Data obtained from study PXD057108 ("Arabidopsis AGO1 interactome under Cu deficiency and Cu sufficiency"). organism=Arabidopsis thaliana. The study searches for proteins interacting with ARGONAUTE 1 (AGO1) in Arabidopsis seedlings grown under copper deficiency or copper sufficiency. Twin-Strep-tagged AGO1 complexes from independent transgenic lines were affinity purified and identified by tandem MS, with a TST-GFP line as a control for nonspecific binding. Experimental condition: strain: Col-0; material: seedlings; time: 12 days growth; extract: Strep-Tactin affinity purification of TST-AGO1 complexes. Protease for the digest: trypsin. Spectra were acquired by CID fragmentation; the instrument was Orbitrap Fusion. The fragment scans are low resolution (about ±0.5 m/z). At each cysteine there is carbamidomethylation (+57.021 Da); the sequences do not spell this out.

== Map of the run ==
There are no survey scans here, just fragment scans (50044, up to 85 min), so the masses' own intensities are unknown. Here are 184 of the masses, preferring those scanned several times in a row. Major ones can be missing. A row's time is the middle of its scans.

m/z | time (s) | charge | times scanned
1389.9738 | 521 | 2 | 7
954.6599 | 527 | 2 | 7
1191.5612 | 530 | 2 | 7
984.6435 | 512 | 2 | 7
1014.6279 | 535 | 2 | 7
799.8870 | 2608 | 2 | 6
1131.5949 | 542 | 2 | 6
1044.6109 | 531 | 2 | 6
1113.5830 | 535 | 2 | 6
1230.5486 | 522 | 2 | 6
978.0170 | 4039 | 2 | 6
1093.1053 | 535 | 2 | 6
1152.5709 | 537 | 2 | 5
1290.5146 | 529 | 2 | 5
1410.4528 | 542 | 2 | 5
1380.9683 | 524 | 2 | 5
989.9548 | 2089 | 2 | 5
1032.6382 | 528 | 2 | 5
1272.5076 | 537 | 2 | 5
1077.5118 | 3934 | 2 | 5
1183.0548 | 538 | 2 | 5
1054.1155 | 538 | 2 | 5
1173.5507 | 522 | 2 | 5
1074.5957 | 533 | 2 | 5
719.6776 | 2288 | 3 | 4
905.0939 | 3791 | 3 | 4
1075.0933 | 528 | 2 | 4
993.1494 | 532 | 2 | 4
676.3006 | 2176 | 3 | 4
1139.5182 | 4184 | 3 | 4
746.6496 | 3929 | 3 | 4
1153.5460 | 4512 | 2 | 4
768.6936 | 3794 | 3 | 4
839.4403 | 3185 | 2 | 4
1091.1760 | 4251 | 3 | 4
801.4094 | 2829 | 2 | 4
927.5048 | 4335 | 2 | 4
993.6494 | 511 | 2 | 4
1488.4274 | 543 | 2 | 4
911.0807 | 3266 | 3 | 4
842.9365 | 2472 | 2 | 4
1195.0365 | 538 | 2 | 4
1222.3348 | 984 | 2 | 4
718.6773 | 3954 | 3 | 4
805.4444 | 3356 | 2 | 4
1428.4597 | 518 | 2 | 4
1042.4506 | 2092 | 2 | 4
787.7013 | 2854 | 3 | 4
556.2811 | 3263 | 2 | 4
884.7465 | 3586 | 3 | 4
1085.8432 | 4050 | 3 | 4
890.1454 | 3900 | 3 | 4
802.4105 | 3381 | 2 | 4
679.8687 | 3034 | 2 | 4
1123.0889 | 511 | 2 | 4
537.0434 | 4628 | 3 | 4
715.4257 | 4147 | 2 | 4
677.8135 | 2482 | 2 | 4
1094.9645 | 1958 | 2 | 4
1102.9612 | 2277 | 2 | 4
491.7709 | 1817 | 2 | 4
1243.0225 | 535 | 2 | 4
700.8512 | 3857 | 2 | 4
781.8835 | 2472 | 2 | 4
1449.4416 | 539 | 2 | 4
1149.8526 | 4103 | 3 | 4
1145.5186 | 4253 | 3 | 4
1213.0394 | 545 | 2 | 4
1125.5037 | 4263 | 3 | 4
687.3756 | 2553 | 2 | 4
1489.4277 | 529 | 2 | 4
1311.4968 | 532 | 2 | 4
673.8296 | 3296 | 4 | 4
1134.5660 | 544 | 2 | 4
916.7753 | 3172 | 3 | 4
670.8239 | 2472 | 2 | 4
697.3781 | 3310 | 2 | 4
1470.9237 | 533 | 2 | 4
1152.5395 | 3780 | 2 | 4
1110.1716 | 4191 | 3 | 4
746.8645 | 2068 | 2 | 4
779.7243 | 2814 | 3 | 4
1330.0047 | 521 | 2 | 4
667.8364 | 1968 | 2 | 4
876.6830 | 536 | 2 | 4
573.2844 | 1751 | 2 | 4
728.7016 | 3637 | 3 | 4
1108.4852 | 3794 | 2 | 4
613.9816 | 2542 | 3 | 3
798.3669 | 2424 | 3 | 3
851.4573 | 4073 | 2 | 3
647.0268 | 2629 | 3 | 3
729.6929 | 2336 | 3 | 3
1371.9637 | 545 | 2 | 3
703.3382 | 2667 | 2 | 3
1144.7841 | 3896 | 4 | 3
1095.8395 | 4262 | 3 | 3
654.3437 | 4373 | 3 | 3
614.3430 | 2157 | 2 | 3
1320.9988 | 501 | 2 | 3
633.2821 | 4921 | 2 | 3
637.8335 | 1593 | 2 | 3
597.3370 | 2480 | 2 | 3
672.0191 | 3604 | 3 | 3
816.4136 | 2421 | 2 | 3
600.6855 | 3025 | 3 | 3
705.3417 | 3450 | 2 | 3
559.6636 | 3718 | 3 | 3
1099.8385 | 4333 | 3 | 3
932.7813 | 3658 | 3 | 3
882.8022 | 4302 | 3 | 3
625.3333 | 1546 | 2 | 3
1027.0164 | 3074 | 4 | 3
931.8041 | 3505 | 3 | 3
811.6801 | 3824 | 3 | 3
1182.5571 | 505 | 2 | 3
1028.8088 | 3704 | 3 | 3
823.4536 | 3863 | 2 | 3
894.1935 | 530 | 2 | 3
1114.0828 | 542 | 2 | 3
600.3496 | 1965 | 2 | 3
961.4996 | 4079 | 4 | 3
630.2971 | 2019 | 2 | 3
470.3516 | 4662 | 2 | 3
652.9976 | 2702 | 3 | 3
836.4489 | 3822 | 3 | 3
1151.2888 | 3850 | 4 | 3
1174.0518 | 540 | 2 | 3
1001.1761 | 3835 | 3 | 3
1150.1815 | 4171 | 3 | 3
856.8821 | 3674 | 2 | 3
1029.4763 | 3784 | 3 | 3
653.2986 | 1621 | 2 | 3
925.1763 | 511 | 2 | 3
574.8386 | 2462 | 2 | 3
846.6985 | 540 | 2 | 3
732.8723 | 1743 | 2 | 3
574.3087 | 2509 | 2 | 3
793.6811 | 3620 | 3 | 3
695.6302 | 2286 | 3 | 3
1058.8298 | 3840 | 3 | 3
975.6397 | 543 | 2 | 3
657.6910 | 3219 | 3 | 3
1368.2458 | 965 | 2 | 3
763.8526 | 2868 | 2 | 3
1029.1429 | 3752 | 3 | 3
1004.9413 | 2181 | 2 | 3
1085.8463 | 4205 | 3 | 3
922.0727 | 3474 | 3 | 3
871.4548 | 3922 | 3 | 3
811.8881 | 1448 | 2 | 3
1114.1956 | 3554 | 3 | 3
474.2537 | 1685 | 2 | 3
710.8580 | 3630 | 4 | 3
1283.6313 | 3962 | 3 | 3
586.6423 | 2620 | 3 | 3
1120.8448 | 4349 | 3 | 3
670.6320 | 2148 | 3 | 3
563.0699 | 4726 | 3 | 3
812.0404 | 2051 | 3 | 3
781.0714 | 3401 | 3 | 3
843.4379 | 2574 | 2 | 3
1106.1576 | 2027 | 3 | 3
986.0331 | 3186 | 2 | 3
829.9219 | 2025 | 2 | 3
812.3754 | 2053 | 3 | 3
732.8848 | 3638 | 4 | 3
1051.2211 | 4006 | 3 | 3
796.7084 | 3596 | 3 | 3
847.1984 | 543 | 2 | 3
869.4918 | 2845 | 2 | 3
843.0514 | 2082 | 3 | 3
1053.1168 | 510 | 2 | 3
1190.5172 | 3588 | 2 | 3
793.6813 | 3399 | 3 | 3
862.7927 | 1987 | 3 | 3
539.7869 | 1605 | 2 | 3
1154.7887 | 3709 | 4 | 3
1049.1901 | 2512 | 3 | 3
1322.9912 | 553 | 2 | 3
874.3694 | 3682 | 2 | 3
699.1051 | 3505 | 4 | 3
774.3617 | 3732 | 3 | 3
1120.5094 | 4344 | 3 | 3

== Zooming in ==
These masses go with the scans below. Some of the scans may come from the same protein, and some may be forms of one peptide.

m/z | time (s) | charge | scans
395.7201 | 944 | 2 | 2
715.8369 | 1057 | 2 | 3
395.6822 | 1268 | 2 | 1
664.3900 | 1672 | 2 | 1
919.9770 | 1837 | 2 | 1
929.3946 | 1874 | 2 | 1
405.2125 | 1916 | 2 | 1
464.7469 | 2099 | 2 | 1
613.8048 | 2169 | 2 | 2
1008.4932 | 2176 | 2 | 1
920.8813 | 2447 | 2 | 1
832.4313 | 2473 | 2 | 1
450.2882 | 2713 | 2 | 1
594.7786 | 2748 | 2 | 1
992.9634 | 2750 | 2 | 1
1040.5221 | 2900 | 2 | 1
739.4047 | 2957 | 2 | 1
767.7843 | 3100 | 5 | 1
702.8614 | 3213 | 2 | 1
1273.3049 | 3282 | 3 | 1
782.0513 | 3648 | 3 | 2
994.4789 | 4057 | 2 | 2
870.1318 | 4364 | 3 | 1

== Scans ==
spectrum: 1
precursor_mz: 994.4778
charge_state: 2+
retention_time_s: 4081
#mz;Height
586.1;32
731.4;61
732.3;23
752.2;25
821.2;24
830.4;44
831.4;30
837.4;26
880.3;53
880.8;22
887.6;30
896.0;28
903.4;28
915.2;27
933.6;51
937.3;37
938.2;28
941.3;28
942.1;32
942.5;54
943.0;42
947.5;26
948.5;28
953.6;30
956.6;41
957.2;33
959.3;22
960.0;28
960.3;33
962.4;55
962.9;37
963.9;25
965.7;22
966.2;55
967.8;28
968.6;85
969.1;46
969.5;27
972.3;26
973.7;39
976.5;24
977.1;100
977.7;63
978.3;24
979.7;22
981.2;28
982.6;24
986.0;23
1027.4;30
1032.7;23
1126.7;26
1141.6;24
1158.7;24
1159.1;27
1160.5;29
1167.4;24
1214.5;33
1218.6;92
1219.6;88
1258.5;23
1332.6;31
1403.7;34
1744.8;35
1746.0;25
ID: VENQDAIDAAMVGMLADPK
Confidence in the match: fairly high
From: ATPase 2, plasma membrane-type (AHA2, P19456) (or a close relative)
Peak labels:
b5 586.1
y7 731.4
y7 13C 732.3
y8 830.4
y8 13C 831.4
y17 2+ 880.3
b10 1027.4
y10 1032.7
y12 1218.6
y12 13C 1219.6
b17 1744.8

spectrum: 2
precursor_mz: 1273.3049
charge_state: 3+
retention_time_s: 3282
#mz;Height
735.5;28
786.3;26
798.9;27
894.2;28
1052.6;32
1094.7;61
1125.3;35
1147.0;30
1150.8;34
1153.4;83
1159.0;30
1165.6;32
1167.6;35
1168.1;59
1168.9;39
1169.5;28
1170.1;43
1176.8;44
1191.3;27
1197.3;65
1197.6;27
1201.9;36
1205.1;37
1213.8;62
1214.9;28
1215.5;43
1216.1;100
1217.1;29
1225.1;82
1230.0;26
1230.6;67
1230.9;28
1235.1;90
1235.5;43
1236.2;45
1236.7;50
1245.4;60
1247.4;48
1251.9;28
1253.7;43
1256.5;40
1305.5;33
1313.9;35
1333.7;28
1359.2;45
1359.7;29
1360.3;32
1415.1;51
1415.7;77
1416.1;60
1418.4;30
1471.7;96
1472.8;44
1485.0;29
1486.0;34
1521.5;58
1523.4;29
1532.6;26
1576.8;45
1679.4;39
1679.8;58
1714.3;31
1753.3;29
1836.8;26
ID: GAANFTSQVIIMNHPGQIGNGYAPVLDCHTSHIAVK
Confidence in the match: fairly high
From: Elongation factor 1-alpha 1 (A1, P0DH99)
Peak labels:
y9 1052.6
y10 or y22 2+ 1167.6
y34 3+ 1230.9
y25 2+ 1359.2
y26 2+ 1415.7
y27 2+ 1471.7
y28 2+ 1521.5
b29-H2O 2+ 1523.4
b29 2+ 1532.6
y31 2+ 1679.8
y32 2+ 1753.3

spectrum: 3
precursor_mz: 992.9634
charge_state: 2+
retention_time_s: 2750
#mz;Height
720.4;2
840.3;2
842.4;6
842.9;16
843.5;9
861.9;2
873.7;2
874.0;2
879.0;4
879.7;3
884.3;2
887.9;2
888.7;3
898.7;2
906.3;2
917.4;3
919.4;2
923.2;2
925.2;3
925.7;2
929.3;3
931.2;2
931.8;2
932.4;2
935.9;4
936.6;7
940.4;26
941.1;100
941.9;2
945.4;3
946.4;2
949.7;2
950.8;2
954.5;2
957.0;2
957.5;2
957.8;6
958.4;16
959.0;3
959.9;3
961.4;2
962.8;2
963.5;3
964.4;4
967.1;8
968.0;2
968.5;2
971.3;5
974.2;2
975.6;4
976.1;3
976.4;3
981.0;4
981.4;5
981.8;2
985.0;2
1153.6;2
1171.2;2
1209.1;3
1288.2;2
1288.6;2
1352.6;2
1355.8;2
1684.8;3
ID: unassigned

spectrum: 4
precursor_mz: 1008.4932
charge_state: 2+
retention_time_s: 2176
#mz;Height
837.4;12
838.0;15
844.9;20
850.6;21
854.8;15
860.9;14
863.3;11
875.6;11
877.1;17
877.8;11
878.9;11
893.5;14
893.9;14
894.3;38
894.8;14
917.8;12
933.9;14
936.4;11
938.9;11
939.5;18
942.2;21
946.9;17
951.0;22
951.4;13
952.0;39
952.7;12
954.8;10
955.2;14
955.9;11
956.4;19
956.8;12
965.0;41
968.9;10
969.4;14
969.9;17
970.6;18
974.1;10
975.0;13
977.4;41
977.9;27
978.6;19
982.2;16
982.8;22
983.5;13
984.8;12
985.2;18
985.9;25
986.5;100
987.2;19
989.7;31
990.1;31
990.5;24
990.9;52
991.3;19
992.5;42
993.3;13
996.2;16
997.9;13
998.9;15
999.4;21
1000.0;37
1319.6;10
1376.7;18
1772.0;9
ID: TPEALQGQEGGSVCALKDR
Confidence in the match: low
From: Aluminum induced protein with YGL and LRDR motifs (At3g22850, Q9LIL3), if the peptide is right
Peak labels:
y16 2+ 844.9
b9-H2O 936.4
prec-H2O 2+ 1000.0
y12 1319.6
y13 1376.7

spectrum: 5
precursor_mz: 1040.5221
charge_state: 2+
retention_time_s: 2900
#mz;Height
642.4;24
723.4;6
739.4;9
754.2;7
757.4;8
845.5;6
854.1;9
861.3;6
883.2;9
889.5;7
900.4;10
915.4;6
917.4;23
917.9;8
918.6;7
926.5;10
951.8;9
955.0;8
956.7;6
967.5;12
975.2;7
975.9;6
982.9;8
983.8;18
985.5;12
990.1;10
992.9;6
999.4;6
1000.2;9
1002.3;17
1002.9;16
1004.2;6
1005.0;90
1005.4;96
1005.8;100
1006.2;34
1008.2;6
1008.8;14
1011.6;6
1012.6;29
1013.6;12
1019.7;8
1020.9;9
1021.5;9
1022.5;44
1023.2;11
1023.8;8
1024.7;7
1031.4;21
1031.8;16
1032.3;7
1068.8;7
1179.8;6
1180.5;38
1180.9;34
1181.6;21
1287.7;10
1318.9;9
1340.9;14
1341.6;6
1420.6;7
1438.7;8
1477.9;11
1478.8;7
ID: EMIQTHCPAPASDIQILR
Confidence in the match: high
From: NADH--cytochrome b5 reductase 1 (CBR1, Q9ZNT1)
Peak labels:
y5 642.4
b6-NH3 723.4
y13 2+ or y6-H2O 739.4
y6 757.4
y15 2+ 854.1
b7-NH3 883.2
b7 900.4
y8 915.4
y9 1012.6
y9 13C 1013.6
prec-H2O 2+ 1031.4
b9 1068.8
y11 1180.5
y12 1340.9
b13-H2O 1420.6
b13 1438.7
y13 1477.9
y13 13C 1478.8

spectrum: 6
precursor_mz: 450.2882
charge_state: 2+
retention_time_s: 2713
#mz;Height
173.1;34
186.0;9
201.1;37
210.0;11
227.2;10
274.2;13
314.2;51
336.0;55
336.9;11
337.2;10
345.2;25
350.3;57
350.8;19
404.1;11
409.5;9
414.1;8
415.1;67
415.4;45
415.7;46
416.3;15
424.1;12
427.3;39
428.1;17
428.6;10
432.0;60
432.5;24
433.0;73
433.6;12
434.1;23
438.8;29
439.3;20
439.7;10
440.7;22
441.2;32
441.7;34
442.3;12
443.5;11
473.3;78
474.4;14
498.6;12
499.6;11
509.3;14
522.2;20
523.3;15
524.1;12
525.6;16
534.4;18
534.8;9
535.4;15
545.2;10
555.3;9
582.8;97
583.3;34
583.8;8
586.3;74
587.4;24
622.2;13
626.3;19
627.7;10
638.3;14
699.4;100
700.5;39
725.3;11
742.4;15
ID: SLLIQAVR
Confidence in the match: high
From: Hydroxyproline-rich glycoprotein family protein (At3g26910, Q9LW19)
Peak labels:
a2 173.1
b2 201.1
y2 274.2
b3 314.2
y3 345.2
y6 2+ 350.3
b4 427.3
prec-H2O 2+ 441.2
y4 473.3
y4 13C 474.4
b5 555.3
y5 586.3
y5 13C 587.4
b6 626.3
y6 699.4
y6 13C 700.5

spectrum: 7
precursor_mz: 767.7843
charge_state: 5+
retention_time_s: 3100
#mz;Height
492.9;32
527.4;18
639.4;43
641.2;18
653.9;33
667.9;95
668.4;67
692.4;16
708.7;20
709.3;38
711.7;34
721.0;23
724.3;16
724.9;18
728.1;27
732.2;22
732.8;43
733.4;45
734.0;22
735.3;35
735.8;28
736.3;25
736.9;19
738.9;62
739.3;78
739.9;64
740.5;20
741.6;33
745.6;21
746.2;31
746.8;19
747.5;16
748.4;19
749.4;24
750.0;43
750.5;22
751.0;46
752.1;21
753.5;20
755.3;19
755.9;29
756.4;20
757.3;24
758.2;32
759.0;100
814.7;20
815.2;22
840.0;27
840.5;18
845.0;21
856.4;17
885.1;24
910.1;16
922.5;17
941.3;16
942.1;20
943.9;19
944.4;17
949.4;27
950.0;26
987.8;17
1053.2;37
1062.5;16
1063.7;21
ID: no confident match

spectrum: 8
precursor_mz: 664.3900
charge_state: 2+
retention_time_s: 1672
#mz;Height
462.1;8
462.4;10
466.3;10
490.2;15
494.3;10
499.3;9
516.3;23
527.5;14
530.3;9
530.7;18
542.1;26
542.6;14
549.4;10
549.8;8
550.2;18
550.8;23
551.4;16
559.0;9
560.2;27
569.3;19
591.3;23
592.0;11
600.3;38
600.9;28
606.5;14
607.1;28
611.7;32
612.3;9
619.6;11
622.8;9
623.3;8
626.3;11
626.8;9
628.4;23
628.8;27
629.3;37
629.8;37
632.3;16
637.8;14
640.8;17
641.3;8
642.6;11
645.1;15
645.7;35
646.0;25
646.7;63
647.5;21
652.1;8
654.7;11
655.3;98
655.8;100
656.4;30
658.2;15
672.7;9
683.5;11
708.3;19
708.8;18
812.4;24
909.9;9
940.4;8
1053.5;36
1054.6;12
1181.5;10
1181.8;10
ID: LRDALNEQLKK
Confidence in the match: fairly high
From: bZIP transcription factor 18 (BZIP18, O22873)
Peak labels:
y4-NH3 499.3
y4 516.3
b5 569.3
y5-NH3 628.4
prec-H2O 2+ 655.8
b7 812.4
b8 940.4
b9 1053.5
b9 13C 1054.6

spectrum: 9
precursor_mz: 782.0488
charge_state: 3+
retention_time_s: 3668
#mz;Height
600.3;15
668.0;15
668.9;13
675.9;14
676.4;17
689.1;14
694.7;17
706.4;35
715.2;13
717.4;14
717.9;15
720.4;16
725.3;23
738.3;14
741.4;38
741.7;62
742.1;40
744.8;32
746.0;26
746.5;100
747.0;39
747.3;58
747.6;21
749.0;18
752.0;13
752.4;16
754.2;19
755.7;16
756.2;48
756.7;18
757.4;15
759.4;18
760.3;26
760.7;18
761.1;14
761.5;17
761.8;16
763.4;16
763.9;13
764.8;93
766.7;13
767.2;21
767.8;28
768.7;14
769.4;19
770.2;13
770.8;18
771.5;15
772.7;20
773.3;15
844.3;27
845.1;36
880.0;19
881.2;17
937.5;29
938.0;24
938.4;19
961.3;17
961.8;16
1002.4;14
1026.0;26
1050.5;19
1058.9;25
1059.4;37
ID: VENQDAIDAAMVGMLADPKEAR
Confidence in the match: fairly high
From: ATPase 2, plasma membrane-type (AHA2, P19456) (or a close relative)
Peak labels:
y5 600.3
y20 3+ 706.4
y17 2+ 880.0
y18 2+ 937.5

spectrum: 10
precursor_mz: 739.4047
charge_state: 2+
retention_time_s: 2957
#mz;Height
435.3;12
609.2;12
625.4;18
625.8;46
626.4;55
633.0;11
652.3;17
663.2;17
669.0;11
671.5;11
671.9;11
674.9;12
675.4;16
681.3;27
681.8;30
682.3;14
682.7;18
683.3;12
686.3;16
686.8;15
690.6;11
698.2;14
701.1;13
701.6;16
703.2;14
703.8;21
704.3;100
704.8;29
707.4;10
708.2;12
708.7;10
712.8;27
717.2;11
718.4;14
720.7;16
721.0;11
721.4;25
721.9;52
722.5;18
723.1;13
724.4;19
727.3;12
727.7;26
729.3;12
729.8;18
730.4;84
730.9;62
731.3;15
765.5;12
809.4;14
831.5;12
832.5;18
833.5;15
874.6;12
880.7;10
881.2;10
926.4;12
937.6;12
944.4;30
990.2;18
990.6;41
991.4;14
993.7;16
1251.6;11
ID: NLAGEIAKEYTIR
Confidence in the match: high
From: 26S proteasome non-ATPase regulatory subunit 2 homolog B (RPN1B, Q6XJG8)
Peak labels:
y11 2+ 625.8
b7-NH3 or b12 2+ 652.3
y5 681.3
prec-H2O 2+ 730.4
y6 809.4
y7 880.7
b9 926.4
y8 993.7

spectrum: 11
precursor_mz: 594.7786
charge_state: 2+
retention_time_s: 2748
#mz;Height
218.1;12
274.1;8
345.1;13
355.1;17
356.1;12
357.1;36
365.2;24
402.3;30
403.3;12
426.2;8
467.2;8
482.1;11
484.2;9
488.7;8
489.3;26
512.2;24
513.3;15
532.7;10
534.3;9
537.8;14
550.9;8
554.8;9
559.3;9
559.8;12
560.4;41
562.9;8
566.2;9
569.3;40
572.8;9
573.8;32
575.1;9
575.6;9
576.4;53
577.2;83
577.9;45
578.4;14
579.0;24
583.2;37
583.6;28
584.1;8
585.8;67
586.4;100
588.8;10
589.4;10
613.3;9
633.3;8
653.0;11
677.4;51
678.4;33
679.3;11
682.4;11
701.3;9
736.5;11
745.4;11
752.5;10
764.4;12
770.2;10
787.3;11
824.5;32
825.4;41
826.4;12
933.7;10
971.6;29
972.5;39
ID: GCFFTSSGGLR
Confidence in the match: high
From: Aluminum induced protein with YGL and LRDR motifs (At3g22850, Q9LIL3)
Peak labels:
b2 218.1
y3 345.1
b3 365.2
y4 402.3
a4 484.2
y5 489.3
b4 512.2
y6-NH3 559.3
y6 576.4
prec-H2O 2+ 585.8
b5 613.3
y7 677.4
b6-H2O 682.4
b7 787.3
y8 824.5
y9 971.6

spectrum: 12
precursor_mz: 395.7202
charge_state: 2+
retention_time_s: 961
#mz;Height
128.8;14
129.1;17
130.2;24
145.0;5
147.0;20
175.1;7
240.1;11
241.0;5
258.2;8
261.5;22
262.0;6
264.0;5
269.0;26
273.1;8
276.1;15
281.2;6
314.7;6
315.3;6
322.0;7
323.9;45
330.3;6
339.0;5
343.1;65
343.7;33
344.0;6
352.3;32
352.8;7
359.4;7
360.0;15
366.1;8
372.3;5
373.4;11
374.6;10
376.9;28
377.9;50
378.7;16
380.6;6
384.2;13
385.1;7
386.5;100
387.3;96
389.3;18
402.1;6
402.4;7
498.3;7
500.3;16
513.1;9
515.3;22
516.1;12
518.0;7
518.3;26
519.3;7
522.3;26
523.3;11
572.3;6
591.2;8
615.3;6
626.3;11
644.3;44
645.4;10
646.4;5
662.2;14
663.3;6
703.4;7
ID: SGKEIEK
Confidence in the match: high
From: Elongation factor 1-alpha 1 (A1, P0DH99)
Peak labels:
y1-H2O 129.1
b2 145.0
y1 147.0
y2-H2O or b5 2+ 258.2
b3 273.1
y2 276.1
y5 2+ 323.9
y6 2+ 352.3
y3-NH3 372.3
b4-H2O 384.2
prec-H2O 2+ 386.5
y3 389.3
b4 402.1
b5-NH3 498.3
y4-H2O 500.3
b5 515.3
y4 518.3
y4 13C 519.3
b6-H2O 626.3
b6 644.3
b6 13C 645.4
y6 703.4

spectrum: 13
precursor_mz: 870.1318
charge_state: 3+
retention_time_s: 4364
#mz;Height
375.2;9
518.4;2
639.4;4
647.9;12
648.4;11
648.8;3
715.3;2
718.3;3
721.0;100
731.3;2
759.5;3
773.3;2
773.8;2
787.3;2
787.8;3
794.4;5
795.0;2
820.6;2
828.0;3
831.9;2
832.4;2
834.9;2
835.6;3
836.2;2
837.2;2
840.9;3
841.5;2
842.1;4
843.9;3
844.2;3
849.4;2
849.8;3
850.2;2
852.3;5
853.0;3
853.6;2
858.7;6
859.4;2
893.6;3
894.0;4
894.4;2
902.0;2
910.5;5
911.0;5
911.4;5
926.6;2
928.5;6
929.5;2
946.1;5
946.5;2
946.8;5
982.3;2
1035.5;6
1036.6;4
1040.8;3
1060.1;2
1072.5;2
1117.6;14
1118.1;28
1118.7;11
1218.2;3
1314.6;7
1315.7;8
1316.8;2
ID: FWDLRAPWLEPLRGPNGLDLSR
Confidence in the match: fairly high
From: Photosystem II CP43 reaction center protein (psbC, P56778)
Peak labels:
y3 375.2
y12 2+ 647.9
b5 718.3
y19 3+ 721.0
b13 2+ 840.9
y9 928.5
y9 13C 929.5
y17 2+ 946.1
b8 1072.5
b19 2+ 1117.6
b10 1314.6

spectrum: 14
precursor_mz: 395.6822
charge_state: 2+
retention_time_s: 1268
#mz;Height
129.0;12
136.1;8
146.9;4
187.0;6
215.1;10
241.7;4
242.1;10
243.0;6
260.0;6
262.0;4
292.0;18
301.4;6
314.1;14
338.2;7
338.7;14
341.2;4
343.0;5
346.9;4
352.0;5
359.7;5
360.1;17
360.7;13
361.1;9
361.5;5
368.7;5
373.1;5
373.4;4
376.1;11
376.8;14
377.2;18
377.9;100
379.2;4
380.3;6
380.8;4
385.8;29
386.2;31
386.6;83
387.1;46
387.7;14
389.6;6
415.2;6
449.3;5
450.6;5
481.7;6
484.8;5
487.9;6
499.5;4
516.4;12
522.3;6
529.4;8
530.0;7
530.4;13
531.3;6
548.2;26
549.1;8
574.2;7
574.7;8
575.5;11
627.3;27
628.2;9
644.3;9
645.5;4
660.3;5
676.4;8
ID: no confident match

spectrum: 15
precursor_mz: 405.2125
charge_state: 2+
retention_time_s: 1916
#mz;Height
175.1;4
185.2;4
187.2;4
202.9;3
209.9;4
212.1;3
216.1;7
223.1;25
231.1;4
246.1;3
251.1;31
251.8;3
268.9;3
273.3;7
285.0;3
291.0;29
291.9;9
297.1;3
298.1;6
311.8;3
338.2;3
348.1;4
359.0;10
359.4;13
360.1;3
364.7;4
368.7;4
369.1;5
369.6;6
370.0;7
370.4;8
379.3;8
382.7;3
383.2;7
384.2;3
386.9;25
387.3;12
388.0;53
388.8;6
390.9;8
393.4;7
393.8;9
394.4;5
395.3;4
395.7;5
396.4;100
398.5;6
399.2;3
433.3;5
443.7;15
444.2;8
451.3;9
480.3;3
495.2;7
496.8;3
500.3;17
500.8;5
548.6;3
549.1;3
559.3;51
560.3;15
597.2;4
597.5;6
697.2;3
ID: SYSIPSR
Confidence in the match: low
From: Hydroxyproline-rich glycoprotein family protein (At3g26910, Q9LW19), if the peptide is right
Peak labels:
y1 175.1
a2 223.1
b2 251.1
b3 338.2
y3 359.4
prec-H2O 2+ 396.4
b4-H2O 433.3
b4 451.3
y5 559.3
y5 13C 560.3

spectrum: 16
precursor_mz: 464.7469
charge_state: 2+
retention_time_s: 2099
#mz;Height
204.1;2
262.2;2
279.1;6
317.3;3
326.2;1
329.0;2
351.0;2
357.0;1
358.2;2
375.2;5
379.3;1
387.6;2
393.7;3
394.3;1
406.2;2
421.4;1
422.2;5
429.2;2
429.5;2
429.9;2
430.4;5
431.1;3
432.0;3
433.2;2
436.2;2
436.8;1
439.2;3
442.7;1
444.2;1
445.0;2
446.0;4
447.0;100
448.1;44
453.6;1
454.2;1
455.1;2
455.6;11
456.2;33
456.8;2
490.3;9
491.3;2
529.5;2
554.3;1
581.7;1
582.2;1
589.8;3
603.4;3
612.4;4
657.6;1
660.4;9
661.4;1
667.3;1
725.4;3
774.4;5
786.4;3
ID: GPNGLDLSR
Confidence in the match: high
From: Photosystem II CP43 reaction center protein (psbC, P56778)
Peak labels:
y2 262.2
y3 375.2
b5-NH3 422.2
b5 439.2
prec-H2O 2+ 456.2
y4 490.3
y4 13C 491.3
y5 603.4
y6 660.4
y6 13C 661.4
y7 774.4

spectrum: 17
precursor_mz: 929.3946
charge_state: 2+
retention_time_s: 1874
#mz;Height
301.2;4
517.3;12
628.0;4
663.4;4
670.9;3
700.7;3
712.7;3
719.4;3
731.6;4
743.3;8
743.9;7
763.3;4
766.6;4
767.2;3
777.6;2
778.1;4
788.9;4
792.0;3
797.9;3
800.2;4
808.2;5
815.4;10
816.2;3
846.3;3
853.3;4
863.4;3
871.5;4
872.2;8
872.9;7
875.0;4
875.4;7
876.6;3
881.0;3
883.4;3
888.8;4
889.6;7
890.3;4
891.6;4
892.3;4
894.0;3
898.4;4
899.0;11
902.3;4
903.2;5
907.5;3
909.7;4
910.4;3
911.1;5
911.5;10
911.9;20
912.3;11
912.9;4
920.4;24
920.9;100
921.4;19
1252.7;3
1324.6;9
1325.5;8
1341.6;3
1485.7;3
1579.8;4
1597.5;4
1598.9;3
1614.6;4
ID: QMICCCNKMDATTPK
Confidence in the match: high
From: Elongation factor 1-alpha 1 (A1, P0DH99)
Peak labels:
y5 517.3
y11 2+ 663.4
y12 2+ 743.3
y7 763.3
b6 853.3
y8 891.6
prec-H2O 2+ 920.4
b10-NH3 1324.6
b10 1341.6
b13-NH3 1597.5
y13 1598.9
b13 1614.6

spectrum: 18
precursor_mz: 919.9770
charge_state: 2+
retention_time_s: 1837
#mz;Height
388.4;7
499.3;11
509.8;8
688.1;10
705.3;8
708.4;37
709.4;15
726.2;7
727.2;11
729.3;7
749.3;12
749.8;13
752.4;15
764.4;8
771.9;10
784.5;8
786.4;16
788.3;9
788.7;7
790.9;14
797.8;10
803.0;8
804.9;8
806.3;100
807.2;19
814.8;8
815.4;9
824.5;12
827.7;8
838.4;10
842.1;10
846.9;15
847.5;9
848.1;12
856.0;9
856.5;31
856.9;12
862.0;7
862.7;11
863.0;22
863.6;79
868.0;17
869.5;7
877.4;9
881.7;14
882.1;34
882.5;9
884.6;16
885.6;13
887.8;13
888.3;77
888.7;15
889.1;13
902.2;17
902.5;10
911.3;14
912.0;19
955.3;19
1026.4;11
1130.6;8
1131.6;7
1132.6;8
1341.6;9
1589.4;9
ID: KHIVGM[+15.9949]TGDGVNDAPALK
Confidence in the match: medium
Close rivals: HIVGM[+15.9949]TGDGVNDAPALKK - very low
More than one peptide fits the precursor and some of the fragments.
From: ATPase 2, plasma membrane-type (AHA2, P19456) (or a close relative), if the peptide is right
Peak labels for the leading candidate:
y5 499.3
y8 827.7
b17 2+ or y17-H2O 2+ 846.9
y17 2+ 856.0
y9 884.6
prec-H2O 2+ 911.3
b9 955.3

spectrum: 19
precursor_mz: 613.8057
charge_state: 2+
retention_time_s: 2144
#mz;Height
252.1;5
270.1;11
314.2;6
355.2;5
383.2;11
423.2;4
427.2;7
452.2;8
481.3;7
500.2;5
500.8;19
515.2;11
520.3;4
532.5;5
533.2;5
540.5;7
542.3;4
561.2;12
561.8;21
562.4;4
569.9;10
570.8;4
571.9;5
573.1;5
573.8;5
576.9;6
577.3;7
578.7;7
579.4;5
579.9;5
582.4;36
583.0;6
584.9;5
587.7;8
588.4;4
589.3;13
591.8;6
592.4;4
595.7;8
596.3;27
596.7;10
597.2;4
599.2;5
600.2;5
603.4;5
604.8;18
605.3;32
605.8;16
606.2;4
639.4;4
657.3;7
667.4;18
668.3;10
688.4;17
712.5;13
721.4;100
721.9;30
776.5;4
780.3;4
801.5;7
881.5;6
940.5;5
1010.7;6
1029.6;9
ID: SGGGSTLFSQASK
Confidence in the match: fairly high
From: Transcription factor TCP22 (TCP22, Q9C7G4)
Peak labels:
y5 520.3
b7-H2O 542.3
y12-H2O 2+ 561.2
prec-H2O 2+ 605.3
y6 667.4
y6 13C 668.3
y8 881.5

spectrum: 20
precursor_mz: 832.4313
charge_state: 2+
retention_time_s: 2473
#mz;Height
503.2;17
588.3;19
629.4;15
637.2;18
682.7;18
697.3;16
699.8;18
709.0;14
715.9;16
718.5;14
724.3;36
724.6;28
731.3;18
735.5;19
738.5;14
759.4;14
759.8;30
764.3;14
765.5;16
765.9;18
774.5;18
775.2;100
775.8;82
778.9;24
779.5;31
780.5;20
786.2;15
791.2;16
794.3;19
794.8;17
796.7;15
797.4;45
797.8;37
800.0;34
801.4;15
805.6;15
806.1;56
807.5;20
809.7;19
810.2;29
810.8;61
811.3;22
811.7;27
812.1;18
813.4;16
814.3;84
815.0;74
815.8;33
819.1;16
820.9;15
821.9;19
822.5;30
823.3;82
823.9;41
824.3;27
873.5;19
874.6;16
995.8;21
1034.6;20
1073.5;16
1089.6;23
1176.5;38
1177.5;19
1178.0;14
ID: DTTGLSSENTELKLR
Confidence in the match: fairly high
From: bZIP transcription factor 18 (BZIP18, O22873)
Peak labels:
y13 2+ 724.3
y6 759.4
y14 2+ 775.2
b8 791.2
prec-H2O 2+ 823.3
y7 873.5
y9 1089.6
y10 1176.5
y10 13C 1177.5

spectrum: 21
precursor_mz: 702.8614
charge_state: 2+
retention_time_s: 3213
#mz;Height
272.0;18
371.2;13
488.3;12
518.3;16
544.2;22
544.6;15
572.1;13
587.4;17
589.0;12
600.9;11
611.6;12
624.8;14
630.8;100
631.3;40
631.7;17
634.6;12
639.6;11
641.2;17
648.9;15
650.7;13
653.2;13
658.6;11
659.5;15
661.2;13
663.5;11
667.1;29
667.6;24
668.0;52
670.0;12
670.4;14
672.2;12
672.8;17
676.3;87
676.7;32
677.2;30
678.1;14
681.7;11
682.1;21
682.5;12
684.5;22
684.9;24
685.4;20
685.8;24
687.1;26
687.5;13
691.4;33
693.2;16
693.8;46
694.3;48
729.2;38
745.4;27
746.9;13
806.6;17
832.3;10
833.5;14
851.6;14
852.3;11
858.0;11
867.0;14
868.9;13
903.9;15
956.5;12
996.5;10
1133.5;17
ID: GSPGSSVDSLFVPR
Confidence in the match: high
From: E3 ubiquitin-protein ligase MBR1 (MBR1, Q9ZQF9)
Peak labels:
y2 272.0
y3 371.2
y4 518.3
b7 572.1
y12 2+ 630.8
y5 631.3
b8 687.1
prec-H2O 2+ 693.8
y7 833.5
b12 1133.5

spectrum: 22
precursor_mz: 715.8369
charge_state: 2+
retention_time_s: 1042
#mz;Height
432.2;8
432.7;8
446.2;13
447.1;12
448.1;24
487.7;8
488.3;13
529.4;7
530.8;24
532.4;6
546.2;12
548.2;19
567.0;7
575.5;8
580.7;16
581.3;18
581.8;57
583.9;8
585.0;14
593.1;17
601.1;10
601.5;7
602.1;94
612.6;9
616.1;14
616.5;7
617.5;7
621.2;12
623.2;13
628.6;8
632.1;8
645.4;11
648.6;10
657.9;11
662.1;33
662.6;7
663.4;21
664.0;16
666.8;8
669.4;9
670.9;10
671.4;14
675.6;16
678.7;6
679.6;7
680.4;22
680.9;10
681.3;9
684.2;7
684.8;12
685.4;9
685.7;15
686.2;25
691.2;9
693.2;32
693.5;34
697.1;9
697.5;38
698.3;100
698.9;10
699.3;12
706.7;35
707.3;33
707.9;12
ID: not identified

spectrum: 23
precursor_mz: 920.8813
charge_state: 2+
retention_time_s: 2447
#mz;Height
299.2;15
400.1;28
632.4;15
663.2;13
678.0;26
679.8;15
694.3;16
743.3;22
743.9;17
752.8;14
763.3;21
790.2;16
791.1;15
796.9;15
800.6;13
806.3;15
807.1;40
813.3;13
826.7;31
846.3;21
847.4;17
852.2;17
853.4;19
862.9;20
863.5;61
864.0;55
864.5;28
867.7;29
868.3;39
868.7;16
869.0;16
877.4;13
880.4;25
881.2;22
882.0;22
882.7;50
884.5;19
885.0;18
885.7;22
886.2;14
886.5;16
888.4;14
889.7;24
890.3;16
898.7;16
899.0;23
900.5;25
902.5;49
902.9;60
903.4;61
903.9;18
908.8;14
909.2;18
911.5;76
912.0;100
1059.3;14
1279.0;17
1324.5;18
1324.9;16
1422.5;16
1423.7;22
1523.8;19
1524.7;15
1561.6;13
Compared with scan 17, the neutral mass is about 17.03 Da lighter. The peaks in common include scan 17's y7 and y12 2+. Shifted by that mass: that scan's b10 to 1324.5.
ID: [-17.0265]-QMICCCNKMDATTPK
Confidence in the match: fairly high
From: Elongation factor 1-alpha 1 (A1, P0DH99)
Peak labels:
y6 632.4
y12 2+ 743.3
y7 763.3
prec-H2O 2+ 912.0
b10 1324.5

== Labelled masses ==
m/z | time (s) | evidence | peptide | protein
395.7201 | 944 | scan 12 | SGKEIEK | A1
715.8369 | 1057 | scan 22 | unknown | -
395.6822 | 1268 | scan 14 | unknown | -
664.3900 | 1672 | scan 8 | LRDALNEQLKK | BZIP18
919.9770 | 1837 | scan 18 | KHIVGM[+15.9949]TGDGVNDAPALK (uncertain) | AHA2 (or a close relative), if the peptide is right
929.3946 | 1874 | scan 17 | QMICCCNKMDATTPK | A1
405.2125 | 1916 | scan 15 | SYSIPSR (only a guess) | Hydroxyproline-rich glycoprotein family protein (Q9LW19), if the peptide is right
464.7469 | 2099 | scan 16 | GPNGLDLSR | psbC
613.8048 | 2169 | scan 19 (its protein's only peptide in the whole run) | SGGGSTLFSQASK | TCP22 (rests on one peptide)
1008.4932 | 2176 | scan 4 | TPEALQGQEGGSVCALKDR (uncertain) | Aluminum induced protein with YGL and LRDR motifs (Q9LIL3), if the peptide is right
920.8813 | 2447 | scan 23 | [-17.0265]-QMICCCNKMDATTPK | A1
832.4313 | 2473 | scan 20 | DTTGLSSENTELKLR | BZIP18
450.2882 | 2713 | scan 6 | SLLIQAVR | Hydroxyproline-rich glycoprotein family protein (Q9LW19)
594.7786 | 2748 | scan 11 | GCFFTSSGGLR | Aluminum induced protein with YGL and LRDR motifs (Q9LIL3)
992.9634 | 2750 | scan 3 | unknown | -
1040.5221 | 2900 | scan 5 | EMIQTHCPAPASDIQILR | CBR1
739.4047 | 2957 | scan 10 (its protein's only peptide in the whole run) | NLAGEIAKEYTIR | RPN1B (rests on one peptide)
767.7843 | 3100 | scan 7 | unknown | -
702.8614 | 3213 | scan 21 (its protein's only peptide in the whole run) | GSPGSSVDSLFVPR | MBR1 (rests on one peptide)
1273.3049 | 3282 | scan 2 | GAANFTSQVIIMNHPGQIGNGYAPVLDCHTSHIAVK | A1
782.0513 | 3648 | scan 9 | VENQDAIDAAMVGMLADPKEAR | AHA2 (or a close relative)
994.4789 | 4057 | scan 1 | VENQDAIDAAMVGMLADPK | AHA2 (or a close relative)
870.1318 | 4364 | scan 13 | FWDLRAPWLEPLRGPNGLDLSR | psbC

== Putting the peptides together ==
- Scans 1 and 9: 2 peptides of ATPase 2, plasma membrane-type (AHA2, P19456). These scans cover residues 368-389 of its 948 residues. Each could also come from a close relative. Scan 18 may belong here too.
- Scans 2, 12, 17 and 23: 3 peptides of Elongation factor 1-alpha 1 (A1, P0DH99). These scans cover residues 147-161, 324-359 and 371-377 of its 449 residues.
- Scans 8 and 20: 2 peptides of bZIP transcription factor 18 (BZIP18, O22873). These scans cover residues 200-214 and 224-234 of its 367 residues.
- Scans 13 and 16: 2 peptides of Photosystem II CP43 reaction center protein (psbC, P56778). These scans cover residues 358-379 of its 473 residues.